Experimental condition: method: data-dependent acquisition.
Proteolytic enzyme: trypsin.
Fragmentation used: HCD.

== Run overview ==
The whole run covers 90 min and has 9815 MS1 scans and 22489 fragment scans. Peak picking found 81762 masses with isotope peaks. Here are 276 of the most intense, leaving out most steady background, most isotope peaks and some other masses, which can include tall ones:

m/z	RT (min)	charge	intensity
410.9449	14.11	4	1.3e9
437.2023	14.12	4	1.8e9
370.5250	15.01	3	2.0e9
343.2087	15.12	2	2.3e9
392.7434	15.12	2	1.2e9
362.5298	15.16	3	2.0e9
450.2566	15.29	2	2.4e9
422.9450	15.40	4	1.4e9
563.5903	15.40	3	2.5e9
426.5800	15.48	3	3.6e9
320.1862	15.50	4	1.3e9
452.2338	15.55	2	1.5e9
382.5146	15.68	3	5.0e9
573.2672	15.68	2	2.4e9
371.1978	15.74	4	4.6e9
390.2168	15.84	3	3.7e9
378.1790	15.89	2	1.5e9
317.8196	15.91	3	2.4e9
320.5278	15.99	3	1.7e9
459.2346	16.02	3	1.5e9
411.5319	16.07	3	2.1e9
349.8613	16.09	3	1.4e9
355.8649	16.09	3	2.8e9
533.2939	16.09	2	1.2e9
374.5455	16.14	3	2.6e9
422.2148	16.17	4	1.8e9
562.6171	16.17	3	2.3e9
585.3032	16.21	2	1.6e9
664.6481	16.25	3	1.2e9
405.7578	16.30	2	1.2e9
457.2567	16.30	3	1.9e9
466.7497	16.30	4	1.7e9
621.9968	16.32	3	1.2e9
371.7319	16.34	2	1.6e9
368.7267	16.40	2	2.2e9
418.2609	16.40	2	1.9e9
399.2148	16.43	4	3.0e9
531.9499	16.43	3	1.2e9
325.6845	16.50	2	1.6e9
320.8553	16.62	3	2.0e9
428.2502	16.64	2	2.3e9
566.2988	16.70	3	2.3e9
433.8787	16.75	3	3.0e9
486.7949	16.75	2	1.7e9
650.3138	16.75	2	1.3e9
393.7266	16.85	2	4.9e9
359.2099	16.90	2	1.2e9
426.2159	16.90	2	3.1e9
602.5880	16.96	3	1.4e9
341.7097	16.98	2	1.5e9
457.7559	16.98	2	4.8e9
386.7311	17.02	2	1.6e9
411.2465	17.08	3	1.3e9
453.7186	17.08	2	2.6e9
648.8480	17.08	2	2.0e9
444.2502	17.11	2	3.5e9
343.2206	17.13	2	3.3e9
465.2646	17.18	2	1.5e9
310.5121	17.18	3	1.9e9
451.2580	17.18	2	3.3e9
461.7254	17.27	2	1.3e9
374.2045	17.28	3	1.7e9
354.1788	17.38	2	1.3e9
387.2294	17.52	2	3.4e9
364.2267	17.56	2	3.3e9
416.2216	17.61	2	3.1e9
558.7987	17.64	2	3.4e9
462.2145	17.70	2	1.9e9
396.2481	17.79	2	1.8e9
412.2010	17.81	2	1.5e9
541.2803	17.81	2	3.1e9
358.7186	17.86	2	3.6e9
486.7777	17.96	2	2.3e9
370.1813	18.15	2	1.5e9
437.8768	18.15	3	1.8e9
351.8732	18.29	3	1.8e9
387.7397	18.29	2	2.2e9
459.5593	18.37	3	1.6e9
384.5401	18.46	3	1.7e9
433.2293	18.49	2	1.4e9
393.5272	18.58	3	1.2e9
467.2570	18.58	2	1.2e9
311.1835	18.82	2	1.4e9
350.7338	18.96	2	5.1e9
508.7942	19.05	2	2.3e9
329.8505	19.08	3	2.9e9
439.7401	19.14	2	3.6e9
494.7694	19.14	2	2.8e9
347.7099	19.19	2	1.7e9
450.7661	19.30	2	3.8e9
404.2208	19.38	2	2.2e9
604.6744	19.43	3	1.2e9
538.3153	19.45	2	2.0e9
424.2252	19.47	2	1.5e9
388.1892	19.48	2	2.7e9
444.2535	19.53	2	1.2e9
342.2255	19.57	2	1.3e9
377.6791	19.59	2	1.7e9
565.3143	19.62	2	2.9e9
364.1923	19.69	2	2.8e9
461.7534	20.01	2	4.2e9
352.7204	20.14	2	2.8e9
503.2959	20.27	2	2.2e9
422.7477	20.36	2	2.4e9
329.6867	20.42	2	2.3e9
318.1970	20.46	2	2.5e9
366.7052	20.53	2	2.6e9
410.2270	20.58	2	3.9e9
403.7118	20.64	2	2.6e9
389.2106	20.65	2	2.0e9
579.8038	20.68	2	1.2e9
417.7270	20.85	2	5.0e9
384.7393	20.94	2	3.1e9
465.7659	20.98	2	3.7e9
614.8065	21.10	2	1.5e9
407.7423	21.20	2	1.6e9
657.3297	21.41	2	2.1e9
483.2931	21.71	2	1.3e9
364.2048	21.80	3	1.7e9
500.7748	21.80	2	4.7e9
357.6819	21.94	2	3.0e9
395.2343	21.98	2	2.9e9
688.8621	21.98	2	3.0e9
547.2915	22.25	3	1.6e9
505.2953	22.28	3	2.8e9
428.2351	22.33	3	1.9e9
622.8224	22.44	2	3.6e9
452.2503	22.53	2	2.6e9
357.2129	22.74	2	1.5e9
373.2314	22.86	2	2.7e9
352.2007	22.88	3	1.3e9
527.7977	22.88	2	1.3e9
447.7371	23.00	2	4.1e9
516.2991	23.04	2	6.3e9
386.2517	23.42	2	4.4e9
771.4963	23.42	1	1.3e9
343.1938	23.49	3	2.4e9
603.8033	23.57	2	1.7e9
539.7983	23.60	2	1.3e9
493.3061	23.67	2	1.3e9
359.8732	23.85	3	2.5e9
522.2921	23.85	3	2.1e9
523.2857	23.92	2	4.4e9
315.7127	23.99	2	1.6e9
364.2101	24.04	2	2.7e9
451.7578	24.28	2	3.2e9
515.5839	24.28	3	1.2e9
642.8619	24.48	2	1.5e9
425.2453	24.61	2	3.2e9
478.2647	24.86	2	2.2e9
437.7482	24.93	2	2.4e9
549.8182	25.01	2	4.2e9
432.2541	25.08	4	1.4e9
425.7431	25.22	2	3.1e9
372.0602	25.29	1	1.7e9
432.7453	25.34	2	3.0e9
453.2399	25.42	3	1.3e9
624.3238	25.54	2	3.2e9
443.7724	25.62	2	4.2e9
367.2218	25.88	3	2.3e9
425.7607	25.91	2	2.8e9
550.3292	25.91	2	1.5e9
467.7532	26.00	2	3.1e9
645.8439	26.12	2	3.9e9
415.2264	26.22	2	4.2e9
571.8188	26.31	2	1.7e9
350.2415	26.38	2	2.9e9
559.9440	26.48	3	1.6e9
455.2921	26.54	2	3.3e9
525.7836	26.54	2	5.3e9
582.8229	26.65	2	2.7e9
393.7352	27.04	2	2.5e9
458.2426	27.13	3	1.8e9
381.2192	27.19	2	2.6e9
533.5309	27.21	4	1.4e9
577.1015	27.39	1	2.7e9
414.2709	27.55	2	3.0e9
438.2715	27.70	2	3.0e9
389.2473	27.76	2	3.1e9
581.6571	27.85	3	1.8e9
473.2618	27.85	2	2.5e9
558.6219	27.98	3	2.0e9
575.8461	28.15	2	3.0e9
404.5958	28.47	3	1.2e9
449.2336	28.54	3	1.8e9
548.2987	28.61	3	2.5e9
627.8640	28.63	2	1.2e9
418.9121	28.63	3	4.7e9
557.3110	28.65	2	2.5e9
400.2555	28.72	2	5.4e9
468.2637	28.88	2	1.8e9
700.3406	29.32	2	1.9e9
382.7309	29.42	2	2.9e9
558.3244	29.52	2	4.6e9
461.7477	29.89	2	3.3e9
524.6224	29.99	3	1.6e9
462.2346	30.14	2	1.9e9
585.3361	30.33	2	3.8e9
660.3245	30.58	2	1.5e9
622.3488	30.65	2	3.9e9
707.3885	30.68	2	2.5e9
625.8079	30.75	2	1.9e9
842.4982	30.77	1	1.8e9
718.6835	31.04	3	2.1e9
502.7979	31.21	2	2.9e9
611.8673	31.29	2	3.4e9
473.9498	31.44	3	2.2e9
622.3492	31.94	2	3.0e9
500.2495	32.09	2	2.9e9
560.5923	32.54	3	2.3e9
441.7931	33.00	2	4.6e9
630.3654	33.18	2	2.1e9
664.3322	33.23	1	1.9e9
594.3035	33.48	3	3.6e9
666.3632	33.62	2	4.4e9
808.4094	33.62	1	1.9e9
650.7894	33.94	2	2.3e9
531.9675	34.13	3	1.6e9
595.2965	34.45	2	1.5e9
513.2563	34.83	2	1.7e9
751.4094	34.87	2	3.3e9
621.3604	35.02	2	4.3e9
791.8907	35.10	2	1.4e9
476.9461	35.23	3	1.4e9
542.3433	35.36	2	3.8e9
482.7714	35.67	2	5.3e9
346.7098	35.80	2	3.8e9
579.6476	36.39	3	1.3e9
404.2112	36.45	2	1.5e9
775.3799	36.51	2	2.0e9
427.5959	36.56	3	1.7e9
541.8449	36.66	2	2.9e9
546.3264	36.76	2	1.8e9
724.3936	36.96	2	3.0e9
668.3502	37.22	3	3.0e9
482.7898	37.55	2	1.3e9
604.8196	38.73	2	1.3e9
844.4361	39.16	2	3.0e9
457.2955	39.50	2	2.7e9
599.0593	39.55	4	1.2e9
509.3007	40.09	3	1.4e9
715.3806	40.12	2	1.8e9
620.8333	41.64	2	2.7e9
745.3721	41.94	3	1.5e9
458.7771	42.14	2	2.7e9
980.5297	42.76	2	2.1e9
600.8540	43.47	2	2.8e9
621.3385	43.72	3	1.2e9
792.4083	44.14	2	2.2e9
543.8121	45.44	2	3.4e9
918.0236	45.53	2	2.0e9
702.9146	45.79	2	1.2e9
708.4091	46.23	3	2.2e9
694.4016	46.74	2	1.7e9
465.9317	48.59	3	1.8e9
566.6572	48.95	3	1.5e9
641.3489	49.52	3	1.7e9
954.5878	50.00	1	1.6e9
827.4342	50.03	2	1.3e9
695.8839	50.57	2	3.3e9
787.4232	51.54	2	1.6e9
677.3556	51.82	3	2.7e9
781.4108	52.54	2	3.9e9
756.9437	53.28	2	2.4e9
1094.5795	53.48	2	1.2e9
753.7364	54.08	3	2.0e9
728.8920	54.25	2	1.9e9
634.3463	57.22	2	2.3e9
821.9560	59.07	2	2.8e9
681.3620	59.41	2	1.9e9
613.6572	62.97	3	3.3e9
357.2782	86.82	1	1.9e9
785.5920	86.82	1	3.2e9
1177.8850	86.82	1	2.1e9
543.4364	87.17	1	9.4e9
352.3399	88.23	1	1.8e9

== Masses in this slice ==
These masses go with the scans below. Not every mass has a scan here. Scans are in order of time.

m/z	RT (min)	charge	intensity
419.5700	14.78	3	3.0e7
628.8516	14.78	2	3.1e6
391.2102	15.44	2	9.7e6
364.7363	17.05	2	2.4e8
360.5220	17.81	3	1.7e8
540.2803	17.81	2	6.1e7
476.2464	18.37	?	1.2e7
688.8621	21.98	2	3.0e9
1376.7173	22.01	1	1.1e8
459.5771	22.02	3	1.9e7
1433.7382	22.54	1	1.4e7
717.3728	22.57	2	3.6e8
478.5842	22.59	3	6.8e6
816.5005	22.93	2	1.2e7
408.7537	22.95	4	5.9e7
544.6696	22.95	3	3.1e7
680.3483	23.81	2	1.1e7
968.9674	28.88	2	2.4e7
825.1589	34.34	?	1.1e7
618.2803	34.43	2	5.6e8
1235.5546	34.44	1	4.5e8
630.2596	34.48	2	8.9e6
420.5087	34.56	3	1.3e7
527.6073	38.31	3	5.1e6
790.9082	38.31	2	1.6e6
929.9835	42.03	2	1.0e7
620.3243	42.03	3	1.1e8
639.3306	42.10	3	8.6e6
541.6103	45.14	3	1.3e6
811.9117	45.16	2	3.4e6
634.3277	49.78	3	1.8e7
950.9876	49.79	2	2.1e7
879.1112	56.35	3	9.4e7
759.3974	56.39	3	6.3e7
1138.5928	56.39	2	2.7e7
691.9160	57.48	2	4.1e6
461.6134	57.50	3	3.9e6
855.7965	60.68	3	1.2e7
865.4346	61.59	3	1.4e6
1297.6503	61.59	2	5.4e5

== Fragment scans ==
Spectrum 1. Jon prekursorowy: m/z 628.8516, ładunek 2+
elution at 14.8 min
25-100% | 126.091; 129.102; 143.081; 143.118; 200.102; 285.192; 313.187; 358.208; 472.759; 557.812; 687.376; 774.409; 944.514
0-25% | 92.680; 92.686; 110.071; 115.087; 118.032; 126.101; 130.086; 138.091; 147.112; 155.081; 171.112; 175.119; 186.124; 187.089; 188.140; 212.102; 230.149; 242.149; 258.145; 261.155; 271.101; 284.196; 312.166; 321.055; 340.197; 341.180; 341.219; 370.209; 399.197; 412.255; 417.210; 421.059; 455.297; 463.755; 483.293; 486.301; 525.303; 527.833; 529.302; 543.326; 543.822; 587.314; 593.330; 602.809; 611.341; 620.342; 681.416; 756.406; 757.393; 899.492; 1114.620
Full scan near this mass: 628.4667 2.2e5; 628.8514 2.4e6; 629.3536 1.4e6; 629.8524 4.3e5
What it could be:
  AAGIK[Acetyl]SGSGKPNK | very likely
Peak assignments:
  147.112 y1 +K
  261.155 y2 +N
  358.208 y3 +P
  486.301 y4 +K
  543.326 y5 +G
  687.376 y7 +GS
  774.409 y8 +S
  944.514 y9 +K[Acetyl]
  472.759 y9++
  529.302 y10++ +I
  1114.620 y11 +G
  557.812 y11++
  593.330 y12++ +A
  143.081 b2 +AA
  200.102 b3 +G
  313.187 b4 +I
  483.293 b5 +K[Acetyl]
  899.492 b10
  129.102 y1-H2O
  130.086 y1-NH3
  340.197 y3-H2O
  341.180 y3-NH3
  463.755 y9-H2O++
  115.087 a2
  285.192 a4
  455.297 a5
  620.342 precursor-NH3++
  171.112 internal GI
  186.124 internal GK
  212.102 internal PN
  230.149 internal K[Acetyl]S-CO
  242.149 internal AGI
  258.145 internal K[Acetyl]S
  284.196 internal IK[Acetyl]
  341.219 internal GIK[Acetyl]
  370.209 internal SGKP
  412.255 internal AGIK[Acetyl]
  126.091 imm K(ac)-NH3
  143.118 imm K(ac)

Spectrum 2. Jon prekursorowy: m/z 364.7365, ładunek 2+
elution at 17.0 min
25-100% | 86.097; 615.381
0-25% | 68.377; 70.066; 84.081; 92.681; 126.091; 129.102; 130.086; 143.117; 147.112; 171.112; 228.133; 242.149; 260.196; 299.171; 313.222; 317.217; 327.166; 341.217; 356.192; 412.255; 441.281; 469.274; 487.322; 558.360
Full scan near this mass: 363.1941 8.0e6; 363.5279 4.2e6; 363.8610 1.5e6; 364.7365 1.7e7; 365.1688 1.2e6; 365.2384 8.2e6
What it could be:
  LGAK[Acetyl]GIK | likely
  IGAK[Acetyl]GIK | long shot
The I/L forms fit the peaks equally well.
Peak assignments (first sequence):
  147.112 y1 +K
  260.196 y2 +I
  317.217 y3 +G
  487.322 y4 +K[Acetyl]
  558.360 y5 +A
  615.381 y6 +G
  171.112 b2 +LG
  242.149 b3 +A
  412.255 b4 +K[Acetyl]
  469.274 b5 +G
  129.102 y1-H2O
  130.086 y1-NH3
  143.117 a2
  441.281 a5
  228.133 internal K[Acetyl]G
  299.171 internal GAK[Acetyl]
  341.217 internal K[Acetyl]GI
  356.192 internal GAK[Acetyl]G
  84.081 imm K-NH3
  86.097 imm L/I
  126.091 imm K(ac)-NH3

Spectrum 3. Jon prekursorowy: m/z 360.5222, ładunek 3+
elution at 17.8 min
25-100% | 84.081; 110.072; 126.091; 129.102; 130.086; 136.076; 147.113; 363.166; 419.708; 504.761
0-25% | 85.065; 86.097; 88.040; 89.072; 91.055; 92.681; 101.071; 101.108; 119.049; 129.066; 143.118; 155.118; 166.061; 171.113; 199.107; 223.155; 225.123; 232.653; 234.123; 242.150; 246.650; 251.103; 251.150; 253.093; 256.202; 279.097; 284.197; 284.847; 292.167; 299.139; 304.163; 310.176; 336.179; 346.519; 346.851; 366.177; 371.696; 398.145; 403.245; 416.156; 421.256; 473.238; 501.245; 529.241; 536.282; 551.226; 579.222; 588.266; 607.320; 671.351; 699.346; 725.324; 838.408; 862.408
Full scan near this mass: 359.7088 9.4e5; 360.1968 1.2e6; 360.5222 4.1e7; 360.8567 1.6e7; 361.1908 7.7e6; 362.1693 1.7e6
What it could be:
  [Acetyl]-AKLHDYYK | very likely
  AK[Acetyl]LHDYYK | long shot
Same sequence; the site is what is uncertain.
Peak assignments (first sequence):
  147.113 y1 +K
  310.176 y2 +Y
  473.238 y3 +Y
  588.266 y4 +D
  725.324 y5 +H
  363.166 y5++
  838.408 y6 +L
  419.708 y6++
  242.150 b2 +[Acetyl]-AK
  246.650 b4++ +LH
  607.320 b5 +D
  304.163 b5++
  129.102 y1-H2O
  130.086 y1-NH3
  292.167 y2-H2O
  225.123 b2-NH3
  223.155 internal LH-CO
  251.103 internal DY-CO
  251.150 internal LH
  253.093 internal HD
  279.097 internal DY
  366.177 internal LHD
  416.156 internal HDY
  529.241 internal LHDY
  579.222 internal HDYY
  84.081 imm K-NH3
  86.097 imm L/I
  88.040 imm D
  101.108 imm K
  110.072 imm H
  136.076 imm Y

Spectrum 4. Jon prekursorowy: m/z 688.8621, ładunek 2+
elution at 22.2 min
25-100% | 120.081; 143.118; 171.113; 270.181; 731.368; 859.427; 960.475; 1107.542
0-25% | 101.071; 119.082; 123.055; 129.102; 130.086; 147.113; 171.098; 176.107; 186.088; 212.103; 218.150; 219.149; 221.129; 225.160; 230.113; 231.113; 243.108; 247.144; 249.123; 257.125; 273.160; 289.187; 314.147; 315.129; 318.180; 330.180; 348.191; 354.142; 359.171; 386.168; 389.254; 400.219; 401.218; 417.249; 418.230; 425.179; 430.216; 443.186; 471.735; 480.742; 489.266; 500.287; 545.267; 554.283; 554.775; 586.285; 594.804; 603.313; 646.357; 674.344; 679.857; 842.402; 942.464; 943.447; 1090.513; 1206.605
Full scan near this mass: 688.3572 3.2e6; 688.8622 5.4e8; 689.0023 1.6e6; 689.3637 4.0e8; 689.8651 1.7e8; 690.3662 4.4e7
What it could be:
  VAVFTQGANAEAAK | near certain
Peak assignments:
  147.113 y1 +K
  218.150 y2 +A
  289.187 y3 +A
  418.230 y4 +E
  489.266 y5 +A
  603.313 y6 +N
  674.344 y7 +A
  731.368 y8 +G
  859.427 y9 +Q
  430.216 y9++
  960.475 y10 +T
  480.742 y10++
  1107.542 y11 +F
  1206.605 y12 +V
  171.113 b2 +VA
  270.181 b3 +V
  417.249 b4 +F
  646.357 b6 +TQ
  129.102 y1-H2O
  130.086 y1-NH3
  400.219 y4-H2O
  586.285 y6-NH3
  842.402 y9-NH3
  943.447 y10-NH3
  471.735 y10-H2O++
  1090.513 y11-NH3
  545.267 y11-H2O++
  594.804 y12-H2O++
  500.287 b5-H2O
  942.464 b10-NH3
  143.118 a2
  389.254 a4
  679.857 precursor-H2O++
  186.088 internal QG
  212.103 internal TQ-H2O
  219.149 internal VF-CO
  221.129 internal FT-CO
  230.113 internal TQ
  231.113 internal FT-H2O
  243.108 internal GAN
  247.144 internal VF
  249.123 internal FT
  257.125 internal QGA
  314.147 internal GANA
  315.129 internal NAE
  318.180 internal AVF
  330.180 internal VFT-H2O
  348.191 internal VFT
  386.168 internal ANAE
  101.071 imm Q
  120.081 imm F

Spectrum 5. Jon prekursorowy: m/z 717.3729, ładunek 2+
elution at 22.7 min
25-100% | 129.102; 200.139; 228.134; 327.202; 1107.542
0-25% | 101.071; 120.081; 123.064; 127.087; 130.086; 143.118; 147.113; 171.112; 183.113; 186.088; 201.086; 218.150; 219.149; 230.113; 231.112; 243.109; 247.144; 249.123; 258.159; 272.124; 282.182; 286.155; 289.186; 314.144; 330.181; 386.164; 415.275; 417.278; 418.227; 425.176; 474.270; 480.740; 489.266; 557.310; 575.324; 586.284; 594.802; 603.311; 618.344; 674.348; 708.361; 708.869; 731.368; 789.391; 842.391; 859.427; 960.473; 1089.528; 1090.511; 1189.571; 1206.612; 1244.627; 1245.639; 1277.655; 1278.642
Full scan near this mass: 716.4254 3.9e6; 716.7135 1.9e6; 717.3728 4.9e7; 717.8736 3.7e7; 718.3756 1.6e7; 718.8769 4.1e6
Compared with scan 4, this peptide measures about 57.02 Da heavier. Shared peaks include that scan's y6, y7, y8, y9, y10, y10++, y11 and y12. Moved by the same mass: that scan's b2 to 228.134, b3 to 327.202, b4 to 474.270.
What it could be:
  [Carbamidomethyl]-VAVFTQGANAEAAK | very likely
Peak assignments:
  147.113 y1 +K
  218.150 y2 +A
  289.186 y3 +A
  418.227 y4 +E
  489.266 y5 +A
  603.311 y6 +N
  674.348 y7 +A
  731.368 y8 +G
  859.427 y9 +Q
  960.473 y10 +T
  480.740 y10++
  1107.542 y11 +F
  1206.612 y12 +V
  1277.655 y13 +A
  228.134 b2 +[Carbamidomethyl]-VA
  327.202 b3 +V
  474.270 b4 +F
  575.324 b5 +T
  130.086 y1-NH3
  586.284 y6-NH3
  842.391 y9-NH3
  1089.528 y11-H2O
  1090.511 y11-NH3
  594.802 y12-H2O++
  557.310 b5-H2O
  129.102 a1
  200.139 a2
  708.361 precursor-H2O++
  143.118 internal AV-CO
  171.112 internal AV
  186.088 internal QG
  201.086 internal AE
  219.149 internal VF-CO
  230.113 internal TQ
  231.112 internal FT-H2O
  243.109 internal GAN
  247.144 internal VF
  249.123 internal FT
  272.124 internal AEA
  314.144 internal GANA
  386.164 internal ANAE
  101.071 imm Q
  120.081 imm F
  708.869 precursor-H2O++ M+1

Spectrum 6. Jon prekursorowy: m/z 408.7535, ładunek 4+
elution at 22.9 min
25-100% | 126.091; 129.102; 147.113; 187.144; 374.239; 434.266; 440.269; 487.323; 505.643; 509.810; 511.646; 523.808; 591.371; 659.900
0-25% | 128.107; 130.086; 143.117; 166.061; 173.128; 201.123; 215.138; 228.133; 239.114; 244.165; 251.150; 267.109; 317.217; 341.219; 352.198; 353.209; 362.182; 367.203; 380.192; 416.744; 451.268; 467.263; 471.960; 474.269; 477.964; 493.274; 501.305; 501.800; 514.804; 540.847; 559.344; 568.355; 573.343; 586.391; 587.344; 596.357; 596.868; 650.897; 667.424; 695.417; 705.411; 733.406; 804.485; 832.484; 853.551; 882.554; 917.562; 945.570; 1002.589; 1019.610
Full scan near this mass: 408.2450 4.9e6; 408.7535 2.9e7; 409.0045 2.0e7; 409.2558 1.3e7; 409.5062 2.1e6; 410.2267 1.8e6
What it could be:
  VTIHTARPGIVIGK[Acetyl]K | very likely
Peak assignments:
  147.113 y1 +K
  317.217 y2 +K[Acetyl]
  374.239 y3 +G
  487.323 y4 +I
  244.165 y4++
  586.391 y5 +V
  853.551 y8 +PGI
  540.847 y10++ +AR
  591.371 y11++ +T
  659.900 y12++ +H
  440.269 y12+++
  477.964 y13+++ +I
  511.646 y14+++ +T
  201.123 b2 +VT
  451.268 b4 +IH
  467.263 b9++
  523.808 b10++ +I
  573.343 b11++ +V
  129.102 y1-H2O
  130.086 y1-NH3
  650.897 y12-H2O++
  514.804 b10-H2O++
  173.128 a2
  187.144 internal TI-CO
  215.138 internal TI
  228.133 internal GK[Acetyl]
  239.114 internal HT
  251.150 internal IH
  341.219 internal IGK[Acetyl]
  352.198 internal TIH
  126.091 imm K(ac)-NH3
  143.117 imm K(ac)

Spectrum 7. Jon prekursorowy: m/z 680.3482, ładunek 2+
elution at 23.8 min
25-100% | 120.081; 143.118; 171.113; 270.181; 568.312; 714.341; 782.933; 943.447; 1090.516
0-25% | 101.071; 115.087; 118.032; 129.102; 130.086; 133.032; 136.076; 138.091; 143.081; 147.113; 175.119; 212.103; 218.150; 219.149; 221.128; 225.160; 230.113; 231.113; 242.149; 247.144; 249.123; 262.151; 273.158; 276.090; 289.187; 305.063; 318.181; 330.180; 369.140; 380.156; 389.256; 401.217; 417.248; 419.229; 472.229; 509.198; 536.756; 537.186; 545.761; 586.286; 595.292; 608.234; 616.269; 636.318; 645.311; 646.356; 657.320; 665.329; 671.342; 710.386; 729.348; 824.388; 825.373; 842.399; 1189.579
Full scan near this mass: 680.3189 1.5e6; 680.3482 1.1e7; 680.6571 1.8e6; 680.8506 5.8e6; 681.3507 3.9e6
Relative to scan 4, this peptide measures about 17.03 Da lighter. The peaks in common include scan 4's b2, b3, b4, b6, y1, y2 and y3. Shifted by that mass: scan 4's y6 to 586.286, y7 to 657.320, y8 to 714.341, y9 to 842.399, y10 to 943.447.
What it could be:
  VAVFTQGAN[Ammonia-loss]AEAAK | likely
Peak assignments:
  147.113 y1 +K
  218.150 y2 +A
  289.187 y3 +A
  586.286 y6 +N[Ammonia-loss]AE
  657.320 y7 +A
  714.341 y8 +G
  842.399 y9 +Q
  943.447 y10 +T
  472.229 y10++
  1090.516 y11 +F
  545.761 y11++
  1189.579 y12 +V
  595.292 y12++
  171.113 b2 +VA
  270.181 b3 +V
  417.248 b4 +F
  646.356 b6 +TQ
  129.102 y1-H2O
  130.086 y1-NH3
  824.388 y9-H2O
  825.373 y9-NH3
  536.756 y11-H2O++
  143.118 a2
  389.256 a4
  671.342 precursor-H2O++
  115.087 internal AA-CO
  143.081 internal AA
  212.103 internal TQ-H2O
  219.149 internal VF-CO
  221.128 internal FT-CO
  230.113 internal TQ
  231.113 internal FT-H2O
  247.144 internal VF
  249.123 internal FT
  318.181 internal AVF
  369.140 internal AN[Ammonia-loss]AE
  419.229 internal AVFT
  101.071 imm Q
  120.081 imm F

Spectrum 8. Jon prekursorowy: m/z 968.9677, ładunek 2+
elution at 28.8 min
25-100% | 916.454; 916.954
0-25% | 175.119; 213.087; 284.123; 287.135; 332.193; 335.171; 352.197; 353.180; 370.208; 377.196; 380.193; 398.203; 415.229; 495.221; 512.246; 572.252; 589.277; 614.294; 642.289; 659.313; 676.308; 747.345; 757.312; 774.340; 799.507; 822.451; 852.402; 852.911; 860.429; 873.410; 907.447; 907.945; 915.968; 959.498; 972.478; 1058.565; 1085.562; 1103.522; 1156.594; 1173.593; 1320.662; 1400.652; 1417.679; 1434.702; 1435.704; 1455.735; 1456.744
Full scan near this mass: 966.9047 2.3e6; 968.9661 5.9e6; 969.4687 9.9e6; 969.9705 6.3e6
What it could be:
  [Carbamidomethyl]-KGEMNFDVVIASPDAMR | toss-up
  KGEM[Carbamidomethyl]NFDVVIASPDAMR | long shot
  K[Carbamidomethyl]GEMNFDVVIASPDAMR | long shot
  KGE[Carbamidomethyl]MNFDVVIASPDAMR | long shot
Same sequence; the site is what is uncertain.
Peak assignments (first sequence):
  175.119 y1 +R
  377.196 y3 +AM
  589.277 y5 +PD
  676.308 y6 +S
  747.345 y7 +A
  860.429 y8 +I
  959.498 y9 +V
  1058.565 y10 +V
  1173.593 y11 +D
  1320.662 y12 +F
  1434.702 y13 +N
  572.252 y5-NH3
  1417.679 y13-NH3
  284.123 internal PDA
  1435.704 y13 M+1

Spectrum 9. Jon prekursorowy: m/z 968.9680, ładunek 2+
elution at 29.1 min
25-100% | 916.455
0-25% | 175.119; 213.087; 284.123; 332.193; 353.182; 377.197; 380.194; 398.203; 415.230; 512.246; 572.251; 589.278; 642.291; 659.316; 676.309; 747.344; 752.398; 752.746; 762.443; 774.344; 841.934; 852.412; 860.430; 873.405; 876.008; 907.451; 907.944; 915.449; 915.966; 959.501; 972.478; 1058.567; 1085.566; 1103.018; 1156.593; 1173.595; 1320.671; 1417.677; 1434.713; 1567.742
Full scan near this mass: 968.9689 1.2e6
What it could be:
  [Carbamidomethyl]-KGEMNFDVVIASPDAMR | toss-up
  K[Carbamidomethyl]GEMNFDVVIASPDAMR | long shot
  KGE[Carbamidomethyl]MNFDVVIASPDAMR | long shot
  KGEM[Carbamidomethyl]NFDVVIASPDAMR | long shot
Same sequence; the site is what is uncertain.
Peak assignments (first sequence):
  175.119 y1 +R
  377.197 y3 +AM
  589.278 y5 +PD
  676.309 y6 +S
  747.344 y7 +A
  860.430 y8 +I
  959.501 y9 +V
  1058.567 y10 +V
  1173.595 y11 +D
  1320.671 y12 +F
  1434.713 y13 +N
  572.251 y5-NH3
  1417.677 y13-NH3
  873.405 b16-NH3++
  284.123 internal PDA

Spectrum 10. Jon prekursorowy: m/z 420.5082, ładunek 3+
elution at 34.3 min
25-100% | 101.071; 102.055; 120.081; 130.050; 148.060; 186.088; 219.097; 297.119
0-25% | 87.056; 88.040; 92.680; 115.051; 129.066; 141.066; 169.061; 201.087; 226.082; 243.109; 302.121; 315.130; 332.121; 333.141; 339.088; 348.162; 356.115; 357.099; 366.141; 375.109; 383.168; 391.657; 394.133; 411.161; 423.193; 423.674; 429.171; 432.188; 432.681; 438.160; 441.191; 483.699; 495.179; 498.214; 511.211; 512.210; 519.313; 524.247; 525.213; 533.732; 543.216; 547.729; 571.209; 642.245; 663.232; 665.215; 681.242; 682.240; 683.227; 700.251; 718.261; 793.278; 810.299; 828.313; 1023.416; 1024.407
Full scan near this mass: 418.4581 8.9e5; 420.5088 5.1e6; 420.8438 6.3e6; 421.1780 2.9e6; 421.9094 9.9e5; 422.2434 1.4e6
What it could be:
  EGQNLDFVGGAE with an aluminium ion in place of three protons (+23.958 Da) (unlocalised) | very likely
Peak assignments:
  148.060 y1 +E
  219.097 y2 +A
  333.141 y4 +GG
  718.261 y7 +D[Cation:Al]FV
  315.130 b3 +EGQ
  429.171 b4 +N
  681.242 b6 +LD[Cation:Al]
  828.313 b7 +F
  130.050 y1-H2O
  201.087 y2-H2O
  700.251 y7-H2O
  169.061 b2-H2O
  297.119 b3-H2O
  411.161 b4-H2O
  524.247 b5-H2O
  663.232 b6-H2O
  810.299 b7-H2O
  1023.416 b10-H2O
  102.055 a1
  115.051 internal GG
  129.066 internal GA
  186.088 internal GQ
  243.109 internal QN
  495.179 internal QNLD[Cation:Al]
  87.056 imm N
  101.071 imm Q
  120.081 imm F

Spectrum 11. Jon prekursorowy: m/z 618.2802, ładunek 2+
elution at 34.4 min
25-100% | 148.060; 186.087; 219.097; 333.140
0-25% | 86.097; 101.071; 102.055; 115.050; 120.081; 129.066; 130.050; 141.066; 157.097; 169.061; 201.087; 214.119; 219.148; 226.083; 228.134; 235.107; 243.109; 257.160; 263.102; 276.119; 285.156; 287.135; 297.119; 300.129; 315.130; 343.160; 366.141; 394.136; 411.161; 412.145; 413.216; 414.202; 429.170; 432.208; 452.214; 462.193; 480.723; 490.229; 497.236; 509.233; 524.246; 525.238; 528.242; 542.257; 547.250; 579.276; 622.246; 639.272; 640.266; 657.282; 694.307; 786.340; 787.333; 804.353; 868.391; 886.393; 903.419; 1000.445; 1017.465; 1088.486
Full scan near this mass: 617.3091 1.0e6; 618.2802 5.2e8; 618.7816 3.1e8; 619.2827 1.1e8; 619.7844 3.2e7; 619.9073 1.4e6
Compared with scan 10, the neutral mass is about 23.96 Da lighter. The peaks in common include that scan's b3, b4, y1, y2 and y4. Moved by the same mass: scan 10's b6 to 657.282, b7 to 804.353, y7 to 694.307.
What it could be:
  EGQNLDFVGGAE | near certain
Peak assignments:
  148.060 y1 +E
  219.097 y2 +A
  276.119 y3 +G
  333.140 y4 +G
  432.208 y5 +V
  579.276 y6 +F
  694.307 y7 +D
  315.130 b3 +EGQ
  429.170 b4 +N
  542.257 b5 +L
  657.282 b6 +D
  804.353 b7 +F
  903.419 b8 +V
  1017.465 b10 +GG
  130.050 y1-H2O
  201.087 y2-H2O
  414.202 y5-H2O
  169.061 b2-H2O
  297.119 b3-H2O
  411.161 b4-H2O
  412.145 b4-NH3
  524.246 b5-H2O
  639.272 b6-H2O
  786.340 b7-H2O
  886.393 b8-NH3
  1000.445 b10-NH3
  102.055 a1
  287.135 a3
  115.050 internal GG
  129.066 internal GA
  157.097 internal VG
  186.087 internal GQ
  214.119 internal VGG
  228.134 internal NL
  235.107 internal DF-CO
  243.109 internal QN
  263.102 internal DF
  285.156 internal VGGA
  300.129 internal GQN
  343.160 internal NLD
  413.216 internal GQNL
  490.229 internal NLDF
  86.097 imm L/I
  101.071 imm Q
  120.081 imm F

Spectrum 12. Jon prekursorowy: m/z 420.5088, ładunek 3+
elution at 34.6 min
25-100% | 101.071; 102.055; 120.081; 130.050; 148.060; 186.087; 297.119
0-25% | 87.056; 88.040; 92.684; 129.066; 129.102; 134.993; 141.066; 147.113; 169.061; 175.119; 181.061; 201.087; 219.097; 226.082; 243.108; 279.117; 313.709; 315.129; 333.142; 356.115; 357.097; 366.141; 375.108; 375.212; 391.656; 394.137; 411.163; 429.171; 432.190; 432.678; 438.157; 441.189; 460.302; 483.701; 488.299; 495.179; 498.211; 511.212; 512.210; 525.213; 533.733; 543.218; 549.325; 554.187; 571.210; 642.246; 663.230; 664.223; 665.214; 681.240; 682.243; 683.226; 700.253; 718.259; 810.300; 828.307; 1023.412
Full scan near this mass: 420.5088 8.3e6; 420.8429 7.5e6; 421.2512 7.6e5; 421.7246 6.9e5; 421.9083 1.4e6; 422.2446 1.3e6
The same precursor as scan 10 and at about the same time. The peaks in common include that scan's b3, b4, b6, b7, y1, y2, y4 and y7.
What it could be:
  EGQNLDFVGGAE plus an aluminium ion in place of three protons (+23.958 Da), site not determined | very likely
Peak assignments:
  148.060 y1 +E
  219.097 y2 +A
  333.142 y4 +GG
  718.259 y7 +D[Cation:Al]FV
  315.129 b3 +EGQ
  429.171 b4 +N
  681.240 b6 +LD[Cation:Al]
  828.307 b7 +F
  130.050 y1-H2O
  201.087 y2-H2O
  700.253 y7-H2O
  169.061 b2-H2O
  297.119 b3-H2O
  411.163 b4-H2O
  663.230 b6-H2O
  810.300 b7-H2O
  1023.412 b10-H2O
  102.055 a1
  129.066 internal GA
  186.087 internal GQ
  243.108 internal QN
  495.179 internal QNLD[Cation:Al]
  87.056 imm N
  101.071 imm Q
  120.081 imm F

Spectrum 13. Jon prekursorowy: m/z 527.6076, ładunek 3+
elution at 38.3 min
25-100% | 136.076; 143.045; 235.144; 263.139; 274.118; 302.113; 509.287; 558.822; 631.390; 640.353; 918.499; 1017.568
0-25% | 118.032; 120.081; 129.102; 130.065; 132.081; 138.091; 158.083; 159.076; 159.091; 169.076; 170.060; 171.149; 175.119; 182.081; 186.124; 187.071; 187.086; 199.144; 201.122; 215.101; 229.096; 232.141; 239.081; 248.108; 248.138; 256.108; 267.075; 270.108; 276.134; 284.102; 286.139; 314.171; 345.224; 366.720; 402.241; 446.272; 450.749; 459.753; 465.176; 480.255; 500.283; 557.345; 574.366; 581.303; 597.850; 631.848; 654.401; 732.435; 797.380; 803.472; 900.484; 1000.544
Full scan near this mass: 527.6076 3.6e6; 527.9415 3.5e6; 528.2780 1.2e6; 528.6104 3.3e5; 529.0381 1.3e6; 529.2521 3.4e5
What it could be:
  DWYVVDATGKTLGR | near certain
Peak assignments:
  175.119 y1 +R
  232.141 y2 +G
  345.224 y3 +L
  446.272 y4 +T
  574.366 y5 +K
  631.390 y6 +G
  732.435 y7 +T
  366.720 y7++
  803.472 y8 +A
  402.241 y8++
  918.499 y9 +D
  459.753 y9++
  1017.568 y10 +V
  509.287 y10++
  558.822 y11++ +V
  640.353 y12++ +Y
  302.113 b2 +DW
  465.176 b3 +Y
  557.345 y5-NH3
  900.484 y9-H2O
  450.749 y9-H2O++
  1000.544 y10-NH3
  500.283 y10-H2O++
  284.102 b2-H2O
  274.118 a2
  159.076 internal TG
  171.149 internal VV-CO
  186.124 internal GK
  187.071 internal DA
  199.144 internal VV
  215.101 internal VD
  235.144 internal YV-CO
  263.139 internal YV
  286.139 internal VDA
  314.171 internal VVD
  136.076 imm Y
  159.091 imm W

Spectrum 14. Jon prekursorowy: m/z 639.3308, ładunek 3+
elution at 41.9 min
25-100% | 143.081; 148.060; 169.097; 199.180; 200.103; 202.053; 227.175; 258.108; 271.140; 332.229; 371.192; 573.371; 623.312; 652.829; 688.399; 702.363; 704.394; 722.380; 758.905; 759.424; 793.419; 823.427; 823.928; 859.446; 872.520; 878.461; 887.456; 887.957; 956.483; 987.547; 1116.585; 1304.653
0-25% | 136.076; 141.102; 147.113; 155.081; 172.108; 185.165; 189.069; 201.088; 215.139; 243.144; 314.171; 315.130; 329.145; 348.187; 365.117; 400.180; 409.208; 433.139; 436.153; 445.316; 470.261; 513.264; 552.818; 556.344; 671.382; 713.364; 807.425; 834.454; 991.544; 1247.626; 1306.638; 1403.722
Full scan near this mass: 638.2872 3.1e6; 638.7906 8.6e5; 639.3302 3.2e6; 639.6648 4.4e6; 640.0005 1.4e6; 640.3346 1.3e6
What it could be:
  AAGAELVGMEDLADQIK[Carbamidomethyl]K | very likely
Peak assignments:
  147.113 y1 +K
  332.229 y2 +K[Carbamidomethyl]
  445.316 y3 +I
  573.371 y4 +Q
  688.399 y5 +D
  872.520 y7 +LA
  987.547 y8 +D
  1116.585 y9 +E
  1247.626 y10 +M
  1304.653 y11 +G
  652.829 y11++
  1403.722 y12 +V
  702.363 y12++
  758.905 y13++ +L
  823.427 y14++ +E
  887.456 y16++ +GA
  143.081 b2 +AA
  200.103 b3 +G
  271.140 b4 +A
  400.180 b5 +E
  513.264 b6 +L
  556.344 y4-NH3
  172.108 a3
  243.144 a4
  189.069 internal GM
  201.088 internal AE
  258.108 internal GAE
  314.171 internal AEL
  315.130 internal ADQ
  329.145 internal AGAE
  371.192 internal GAEL
  433.139 internal GMED
  823.928 y14++ M+1
  887.957 y16++ M+1

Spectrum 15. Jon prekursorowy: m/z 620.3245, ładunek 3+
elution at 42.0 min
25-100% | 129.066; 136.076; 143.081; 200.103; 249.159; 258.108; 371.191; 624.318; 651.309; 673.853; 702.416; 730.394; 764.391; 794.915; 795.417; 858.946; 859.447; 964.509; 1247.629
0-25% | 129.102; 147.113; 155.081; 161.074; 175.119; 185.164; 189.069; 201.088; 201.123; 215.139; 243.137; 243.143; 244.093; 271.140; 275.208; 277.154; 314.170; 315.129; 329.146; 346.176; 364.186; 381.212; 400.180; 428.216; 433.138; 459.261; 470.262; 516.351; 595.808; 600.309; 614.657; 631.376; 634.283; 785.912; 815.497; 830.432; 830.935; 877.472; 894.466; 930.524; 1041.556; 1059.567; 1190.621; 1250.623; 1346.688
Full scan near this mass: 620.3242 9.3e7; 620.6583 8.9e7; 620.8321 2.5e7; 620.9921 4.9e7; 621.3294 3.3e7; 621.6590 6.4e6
Compared with scan 14, this peptide measures about 57.02 Da lighter. Recurring here: that scan's b2, b3, b4, b5 and y1. Moved by the same mass: scan 14's y2 to 275.208, y4 to 516.351, y5 to 631.376, y7 to 815.497, y8 to 930.524.
What it could be:
  AAGAELVGMEDLADQIKK | near certain
Peak assignments:
  147.113 y1 +K
  275.208 y2 +K
  516.351 y4 +QI
  631.376 y5 +D
  702.416 y6 +A
  815.497 y7 +L
  930.524 y8 +D
  1059.567 y9 +E
  595.808 y10++ +M
  1247.629 y11 +G
  624.318 y11++
  1346.688 y12 +V
  673.853 y12++
  730.394 y13++ +L
  794.915 y14++ +E
  830.432 y15++ +A
  858.946 y16++ +G
  894.466 y17++ +A
  143.081 b2 +AA
  200.103 b3 +G
  271.140 b4 +A
  400.180 b5 +E
  129.102 y1-H2O
  1041.556 y9-H2O
  785.912 y14-H2O++
  243.143 a4
  129.066 internal AG
  161.074 internal GM-CO
  189.069 internal GM
  201.088 internal AE
  244.093 internal DQ
  258.108 internal GAE
  314.170 internal AEL
  315.129 internal ADQ
  329.146 internal AGAE
  371.191 internal GAEL
  428.216 internal LADQ
  433.138 internal GMED
  795.417 y14++ M+1
  830.935 y15++ M+1
  859.447 y16++ M+1
Likely also present: YLSLLPYTDR, 2+, precursor 620.83. Ions: y1 175.119, b2 277.154, b3 364.186, y5 651.309, y6 764.391, y7 877.472, y8 964.509

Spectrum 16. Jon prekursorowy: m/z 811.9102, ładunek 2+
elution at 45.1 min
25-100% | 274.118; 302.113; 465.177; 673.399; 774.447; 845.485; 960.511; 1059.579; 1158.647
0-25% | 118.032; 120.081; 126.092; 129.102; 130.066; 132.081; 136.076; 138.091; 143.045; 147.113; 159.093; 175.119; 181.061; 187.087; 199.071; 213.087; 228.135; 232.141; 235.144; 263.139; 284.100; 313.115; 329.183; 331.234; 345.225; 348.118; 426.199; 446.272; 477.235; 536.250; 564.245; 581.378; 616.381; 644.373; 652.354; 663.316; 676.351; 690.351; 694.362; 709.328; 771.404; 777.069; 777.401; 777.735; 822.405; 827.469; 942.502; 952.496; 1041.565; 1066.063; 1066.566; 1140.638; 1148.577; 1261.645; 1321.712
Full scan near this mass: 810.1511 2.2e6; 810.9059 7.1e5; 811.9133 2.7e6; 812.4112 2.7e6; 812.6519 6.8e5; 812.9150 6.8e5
Against scan 13, the neutral mass is about 42.00 Da heavier. Shared peaks include scan 13's b2, b3, y1, y2, y3 and y4. Shifted by that mass: scan 13's y5 to 616.381, y6 to 673.399, y7 to 774.447, y8 to 845.485, y9 to 960.511.
What it could be:
  DWYVVDATGK[Acetyl]TLGR | very likely
Peak assignments:
  175.119 y1 +R
  232.141 y2 +G
  345.225 y3 +L
  446.272 y4 +T
  616.381 y5 +K[Acetyl]
  673.399 y6 +G
  774.447 y7 +T
  845.485 y8 +A
  960.511 y9 +D
  1059.579 y10 +V
  1158.647 y11 +V
  1321.712 y12 +Y
  302.113 b2 +DW
  465.177 b3 +Y
  564.245 b4 +V
  663.316 b5 +V
  827.469 y8-H2O
  942.502 y9-H2O
  1041.565 y10-H2O
  1140.638 y11-H2O
  652.354 y12-H2O++
  284.100 b2-H2O
  274.118 a2
  536.250 a4
  228.135 internal GK[Acetyl]
  235.144 internal YV-CO
  263.139 internal YV
  329.183 internal TGK[Acetyl]
  477.235 internal YVVD
  126.092 imm K(ac)-NH3
  136.076 imm Y
  159.093 imm W

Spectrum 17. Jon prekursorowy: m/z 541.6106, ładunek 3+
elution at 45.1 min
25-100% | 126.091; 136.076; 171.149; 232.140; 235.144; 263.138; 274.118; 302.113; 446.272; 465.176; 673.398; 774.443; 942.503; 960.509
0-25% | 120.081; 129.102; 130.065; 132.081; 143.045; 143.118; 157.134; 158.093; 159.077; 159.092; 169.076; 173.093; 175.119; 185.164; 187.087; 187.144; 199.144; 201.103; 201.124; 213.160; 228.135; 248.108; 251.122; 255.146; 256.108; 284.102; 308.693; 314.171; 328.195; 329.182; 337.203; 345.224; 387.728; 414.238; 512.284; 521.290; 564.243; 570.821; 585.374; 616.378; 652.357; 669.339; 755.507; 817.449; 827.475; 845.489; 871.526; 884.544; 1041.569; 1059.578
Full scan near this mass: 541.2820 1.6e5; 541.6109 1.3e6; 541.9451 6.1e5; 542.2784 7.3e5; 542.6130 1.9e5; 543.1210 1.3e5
Same neutral mass as scan 16, in a different charge state and at about the same time. Shared peaks include that scan's y3, y4, y5, y6, y7, y8, y9 and y10.
What it could be:
  DWYVVDATGK[Acetyl]TLGR | very likely
Peak assignments:
  175.119 y1 +R
  232.140 y2 +G
  345.224 y3 +L
  446.272 y4 +T
  616.378 y5 +K[Acetyl]
  308.693 y5++
  673.398 y6 +G
  337.203 y6++
  774.443 y7 +T
  387.728 y7++
  845.489 y8 +A
  960.509 y9 +D
  1059.578 y10 +V
  302.113 b2 +DW
  465.176 b3 +Y
  564.243 b4 +V
  158.093 y1-NH3
  328.195 y3-NH3
  827.475 y8-H2O
  414.238 y8-H2O++
  942.503 y9-H2O
  1041.569 y10-H2O
  521.290 y10-H2O++
  570.821 y11-H2O++
  652.357 y12-H2O++
  284.102 b2-H2O
  274.118 a2
  159.077 internal TG
  171.149 internal VV-CO
  173.093 internal AT
  199.144 internal VV
  228.135 internal GK[Acetyl]
  235.144 internal YV-CO
  263.138 internal YV
  314.171 internal VVD
  329.182 internal TGK[Acetyl]
  126.091 imm K(ac)-NH3
  136.076 imm Y
  143.118 imm K(ac)
  159.092 imm W

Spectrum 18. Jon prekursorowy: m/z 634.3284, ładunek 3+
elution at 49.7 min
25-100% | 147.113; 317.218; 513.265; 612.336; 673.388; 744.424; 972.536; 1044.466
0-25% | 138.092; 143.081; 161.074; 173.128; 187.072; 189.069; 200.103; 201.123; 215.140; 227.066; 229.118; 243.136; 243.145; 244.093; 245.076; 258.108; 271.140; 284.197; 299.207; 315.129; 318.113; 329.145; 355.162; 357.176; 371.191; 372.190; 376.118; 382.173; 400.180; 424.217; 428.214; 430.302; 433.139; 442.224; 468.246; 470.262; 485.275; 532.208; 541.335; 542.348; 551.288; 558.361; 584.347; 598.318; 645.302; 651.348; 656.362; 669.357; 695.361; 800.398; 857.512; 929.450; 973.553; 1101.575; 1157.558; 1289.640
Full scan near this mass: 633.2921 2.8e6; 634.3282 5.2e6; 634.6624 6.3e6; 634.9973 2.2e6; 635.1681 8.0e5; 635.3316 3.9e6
Compared with scan 14, the neutral mass is about 15.01 Da lighter. Shared peaks include scan 14's b2, b3, b4, b5, b6 and y1. Moved by the same mass: scan 14's y2 to 317.218, y3 to 430.302, y4 to 558.361, y5 to 673.388, y7 to 857.512.
What it could be:
  AAGAELVGMEDLADQIK[Acetyl]K | very likely
Peak assignments:
  147.113 y1 +K
  317.218 y2 +K[Acetyl]
  430.302 y3 +I
  558.361 y4 +Q
  673.388 y5 +D
  744.424 y6 +A
  857.512 y7 +L
  972.536 y8 +D
  1101.575 y9 +E
  551.288 y9++
  1289.640 y11 +GM
  143.081 b2 +AA
  200.103 b3 +G
  271.140 b4 +A
  400.180 b5 +E
  513.265 b6 +L
  612.336 b7 +V
  669.357 b8 +G
  800.398 b9 +M
  1044.466 b11 +ED
  1157.558 b12 +L
  299.207 y2-H2O
  541.335 y4-NH3
  656.362 y5-NH3
  382.173 b5-H2O
  651.348 b8-H2O
  243.145 a4
  372.190 a5
  485.275 a6
  161.074 internal GM-CO
  187.072 internal AD
  189.069 internal GM
  201.123 internal DL-CO
  227.066 internal ED-H2O
  229.118 internal DL
  244.093 internal DQ
  245.076 internal ED
  258.108 internal GAE
  284.197 internal IK[Acetyl]
  315.129 internal ADQ
  318.113 internal GME
  329.145 internal AGAE
  357.176 internal DQI
  371.191 internal GAEL
  376.118 internal MED
  428.214 internal LADQ
  433.139 internal GMED

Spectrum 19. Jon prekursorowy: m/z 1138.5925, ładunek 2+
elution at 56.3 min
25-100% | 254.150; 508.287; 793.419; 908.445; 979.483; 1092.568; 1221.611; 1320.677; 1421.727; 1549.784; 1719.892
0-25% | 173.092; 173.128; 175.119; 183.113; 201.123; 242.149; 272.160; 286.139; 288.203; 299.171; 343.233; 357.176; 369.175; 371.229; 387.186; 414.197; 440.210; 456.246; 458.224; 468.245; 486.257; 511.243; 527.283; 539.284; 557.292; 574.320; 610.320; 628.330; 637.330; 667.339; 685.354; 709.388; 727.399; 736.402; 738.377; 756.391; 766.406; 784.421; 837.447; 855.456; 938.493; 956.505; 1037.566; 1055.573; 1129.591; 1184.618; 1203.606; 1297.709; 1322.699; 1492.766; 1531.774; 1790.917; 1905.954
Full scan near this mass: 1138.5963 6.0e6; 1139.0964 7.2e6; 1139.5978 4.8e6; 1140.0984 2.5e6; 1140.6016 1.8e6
What it could be:
  VTAVDAK[Acetyl]GATVELADGVEGYLR | very likely
Peak assignments:
  175.119 y1 +R
  288.203 y2 +L
  508.287 y4 +GY
  637.330 y5 +E
  736.402 y6 +V
  793.419 y7 +G
  908.445 y8 +D
  979.483 y9 +A
  1092.568 y10 +L
  1221.611 y11 +E
  1320.677 y12 +V
  1421.727 y13 +T
  1492.766 y14 +A
  1549.784 y15 +G
  1719.892 y16 +K[Acetyl]
  1790.917 y17 +A
  1905.954 y18 +D
  201.123 b2 +VT
  272.160 b3 +A
  371.229 b4 +V
  486.257 b5 +D
  557.292 b6 +A
  727.399 b7 +K[Acetyl]
  784.421 b8 +G
  855.456 b9 +A
  956.505 b10 +T
  1055.573 b11 +V
  1184.618 b12 +E
  1297.709 b13 +L
  1203.606 y11-H2O
  738.377 y14-NH3++
  1531.774 y15-H2O
  183.113 b2-H2O
  254.150 b3-H2O
  468.245 b5-H2O
  539.284 b6-H2O
  709.388 b7-H2O
  766.406 b8-H2O
  837.447 b9-H2O
  938.493 b10-H2O
  1037.566 b11-H2O
  173.128 a2
  343.233 a4
  1129.591 precursor-H2O++
  173.092 internal TA
  242.149 internal AK[Acetyl]
  286.139 internal AVD
  299.171 internal AK[Acetyl]G
  357.176 internal DAK[Acetyl]
  387.186 internal TAVD
  414.197 internal DAK[Acetyl]G
  456.246 internal VDAK[Acetyl]

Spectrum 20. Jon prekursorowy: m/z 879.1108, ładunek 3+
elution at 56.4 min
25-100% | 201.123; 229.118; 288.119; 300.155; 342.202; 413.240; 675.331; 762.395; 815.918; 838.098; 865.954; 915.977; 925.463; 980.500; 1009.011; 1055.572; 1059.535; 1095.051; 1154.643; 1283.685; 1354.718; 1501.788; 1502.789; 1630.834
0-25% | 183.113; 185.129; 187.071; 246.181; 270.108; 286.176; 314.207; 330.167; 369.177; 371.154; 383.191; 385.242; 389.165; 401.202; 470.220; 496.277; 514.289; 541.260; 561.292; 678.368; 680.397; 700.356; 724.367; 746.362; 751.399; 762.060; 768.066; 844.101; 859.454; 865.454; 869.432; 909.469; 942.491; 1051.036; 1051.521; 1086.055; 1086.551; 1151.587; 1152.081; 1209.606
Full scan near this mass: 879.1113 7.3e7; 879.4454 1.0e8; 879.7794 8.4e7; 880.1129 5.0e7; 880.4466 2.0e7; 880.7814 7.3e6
What it could be: unassigned

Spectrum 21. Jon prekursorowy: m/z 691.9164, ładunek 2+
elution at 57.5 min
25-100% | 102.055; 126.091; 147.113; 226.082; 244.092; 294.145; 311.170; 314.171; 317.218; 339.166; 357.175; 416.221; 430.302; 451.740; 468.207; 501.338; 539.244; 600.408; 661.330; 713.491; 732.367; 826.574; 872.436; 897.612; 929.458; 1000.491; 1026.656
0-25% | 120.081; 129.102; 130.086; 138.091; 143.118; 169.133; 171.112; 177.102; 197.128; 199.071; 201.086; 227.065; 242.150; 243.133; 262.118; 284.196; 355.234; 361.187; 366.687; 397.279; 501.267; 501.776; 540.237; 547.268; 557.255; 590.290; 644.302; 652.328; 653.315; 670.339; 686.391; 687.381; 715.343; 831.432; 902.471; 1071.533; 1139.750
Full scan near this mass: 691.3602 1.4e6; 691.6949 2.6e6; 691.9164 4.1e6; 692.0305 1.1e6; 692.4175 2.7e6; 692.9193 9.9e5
What it could be:
  ENLEALLVALK[Acetyl]K | very likely
Peak assignments:
  147.113 y1 +K
  317.218 y2 +K[Acetyl]
  430.302 y3 +L
  501.338 y4 +A
  600.408 y5 +V
  713.491 y6 +L
  826.574 y7 +L
  897.612 y8 +A
  1026.656 y9 +E
  244.092 b2 +EN
  357.175 b3 +L
  557.255 b5 +EA
  670.339 b6 +L
  129.102 y1-H2O
  130.086 y1-NH3
  226.082 b2-H2O
  227.065 b2-NH3
  339.166 b3-H2O
  468.207 b4-H2O
  539.244 b5-H2O
  652.328 b6-H2O
  653.315 b6-NH3
  102.055 a1
  171.112 internal VA
  201.086 internal EA
  243.133 internal LE
  284.196 internal LK[Acetyl]
  314.171 internal LEA
  355.234 internal ALK[Acetyl]
  397.279 internal ALLV
  126.091 imm K(ac)-NH3
  143.118 imm K(ac)

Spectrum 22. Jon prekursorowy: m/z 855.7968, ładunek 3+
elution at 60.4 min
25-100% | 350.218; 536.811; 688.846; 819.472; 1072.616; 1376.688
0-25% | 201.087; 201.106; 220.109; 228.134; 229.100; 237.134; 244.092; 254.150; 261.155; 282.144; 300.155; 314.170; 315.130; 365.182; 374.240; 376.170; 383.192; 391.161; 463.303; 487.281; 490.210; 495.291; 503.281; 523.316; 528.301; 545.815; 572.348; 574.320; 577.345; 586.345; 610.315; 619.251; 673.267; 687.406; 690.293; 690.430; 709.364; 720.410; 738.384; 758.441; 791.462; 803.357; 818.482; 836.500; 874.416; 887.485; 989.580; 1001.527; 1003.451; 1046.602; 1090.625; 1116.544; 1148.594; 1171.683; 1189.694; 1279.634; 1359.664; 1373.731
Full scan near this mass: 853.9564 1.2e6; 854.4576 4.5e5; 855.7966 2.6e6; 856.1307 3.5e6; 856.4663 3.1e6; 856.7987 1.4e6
What it could be: no peptide assigned

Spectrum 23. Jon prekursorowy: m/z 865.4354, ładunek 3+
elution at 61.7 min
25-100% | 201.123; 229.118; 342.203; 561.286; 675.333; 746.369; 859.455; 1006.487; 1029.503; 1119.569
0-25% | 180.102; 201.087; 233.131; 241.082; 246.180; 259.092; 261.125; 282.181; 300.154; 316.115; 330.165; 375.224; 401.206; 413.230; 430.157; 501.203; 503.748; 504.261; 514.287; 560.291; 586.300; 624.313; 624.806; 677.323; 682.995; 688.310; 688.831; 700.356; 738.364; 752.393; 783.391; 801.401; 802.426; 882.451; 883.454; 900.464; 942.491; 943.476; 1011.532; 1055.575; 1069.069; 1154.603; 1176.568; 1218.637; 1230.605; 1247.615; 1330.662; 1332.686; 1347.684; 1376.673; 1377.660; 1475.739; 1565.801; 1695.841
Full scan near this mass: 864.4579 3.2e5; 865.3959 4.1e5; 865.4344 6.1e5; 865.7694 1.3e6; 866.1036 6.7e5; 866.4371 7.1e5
What it could be:
  LDIATGETVEFAEVLM[Oxidation]IANGEEVK | near certain
Peak assignments:
  246.180 y2 +VK
  375.224 y3 +E
  504.261 y4 +E
  561.286 y5 +G
  675.333 y6 +N
  746.369 y7 +A
  859.455 y8 +I
  1006.487 y9 +M[Oxidation]
  503.748 y9++
  1119.569 y10 +L
  560.291 y10++
  1218.637 y11 +V
  1347.684 y12 +E
  1565.801 y14 +FA
  783.391 y14++
  229.118 b2 +LD
  342.203 b3 +I
  514.287 b5 +AT
  700.356 b7 +GE
  801.401 b8 +T
  900.464 b9 +V
  1029.503 b10 +E
  1176.568 b11 +F
  1247.615 b12 +A
  1376.673 b13 +E
  1475.739 b14 +V
  942.491 y9-CH4SO
  1055.575 y10-CH4SO
  1330.662 y12-NH3
  882.451 b9-H2O
  201.123 a2
  201.087 internal AE
  233.131 internal LM[Oxidation]-CO
  241.082 internal EE-H2O
  259.092 internal EE
  261.125 internal LM[Oxidation]
  300.154 internal DIA
  316.115 internal GEE
  330.165 internal ETV
  401.206 internal DIAT
  430.157 internal NGEE
  883.454 b9-H2O M+1

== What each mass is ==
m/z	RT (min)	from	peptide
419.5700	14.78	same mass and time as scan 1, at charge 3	AAGIK[Acetyl]SGSGKPNK
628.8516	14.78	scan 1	AAGIK[Acetyl]SGSGKPNK
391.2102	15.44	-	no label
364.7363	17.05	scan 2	LGAK[Acetyl]GIK (I or L uncertain)
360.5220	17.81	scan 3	[Acetyl]-AKLHDYYK (site uncertain)
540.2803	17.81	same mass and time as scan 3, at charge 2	[Acetyl]-AKLHDYYK (site uncertain)
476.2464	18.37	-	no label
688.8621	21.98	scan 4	VAVFTQGANAEAAK
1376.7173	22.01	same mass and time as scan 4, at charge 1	VAVFTQGANAEAAK
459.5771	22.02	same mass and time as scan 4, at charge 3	VAVFTQGANAEAAK
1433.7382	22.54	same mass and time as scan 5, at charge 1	[Carbamidomethyl]-VAVFTQGANAEAAK
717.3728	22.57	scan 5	[Carbamidomethyl]-VAVFTQGANAEAAK
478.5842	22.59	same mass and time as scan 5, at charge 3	[Carbamidomethyl]-VAVFTQGANAEAAK
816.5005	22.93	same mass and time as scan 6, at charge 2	VTIHTARPGIVIGK[Acetyl]K
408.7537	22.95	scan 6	VTIHTARPGIVIGK[Acetyl]K
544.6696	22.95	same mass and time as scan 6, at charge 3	VTIHTARPGIVIGK[Acetyl]K
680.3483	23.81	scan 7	VAVFTQGAN[Ammonia-loss]AEAAK (uncertain)
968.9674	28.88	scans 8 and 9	[Carbamidomethyl]-KGEMNFDVVIASPDAMR (uncertain)
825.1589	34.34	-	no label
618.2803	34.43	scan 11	EGQNLDFVGGAE
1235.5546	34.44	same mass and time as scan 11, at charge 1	EGQNLDFVGGAE
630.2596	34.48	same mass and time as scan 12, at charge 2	EGQNLDFVGGAE and an aluminium ion in place of three protons (+23.958 Da), position not fixed by the fragments
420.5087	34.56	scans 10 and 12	EGQNLDFVGGAE, carrying an aluminium ion in place of three protons (+23.958 Da) at an undetermined site
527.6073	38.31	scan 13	DWYVVDATGKTLGR
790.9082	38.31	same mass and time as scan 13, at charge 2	DWYVVDATGKTLGR
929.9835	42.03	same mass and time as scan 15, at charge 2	AAGAELVGMEDLADQIKK
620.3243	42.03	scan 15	AAGAELVGMEDLADQIKK
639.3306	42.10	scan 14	AAGAELVGMEDLADQIK[Carbamidomethyl]K
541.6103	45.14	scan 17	DWYVVDATGK[Acetyl]TLGR
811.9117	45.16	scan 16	DWYVVDATGK[Acetyl]TLGR
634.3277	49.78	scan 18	AAGAELVGMEDLADQIK[Acetyl]K
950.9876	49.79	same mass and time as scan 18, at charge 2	AAGAELVGMEDLADQIK[Acetyl]K
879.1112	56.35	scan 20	no label
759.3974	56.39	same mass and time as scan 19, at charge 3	VTAVDAK[Acetyl]GATVELADGVEGYLR
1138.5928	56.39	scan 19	VTAVDAK[Acetyl]GATVELADGVEGYLR
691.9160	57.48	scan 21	ENLEALLVALK[Acetyl]K
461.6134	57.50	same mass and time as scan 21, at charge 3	ENLEALLVALK[Acetyl]K
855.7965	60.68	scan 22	no label
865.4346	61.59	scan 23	LDIATGETVEFAEVLM[Oxidation]IANGEEVK
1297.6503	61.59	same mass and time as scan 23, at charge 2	LDIATGETVEFAEVLM[Oxidation]IANGEEVK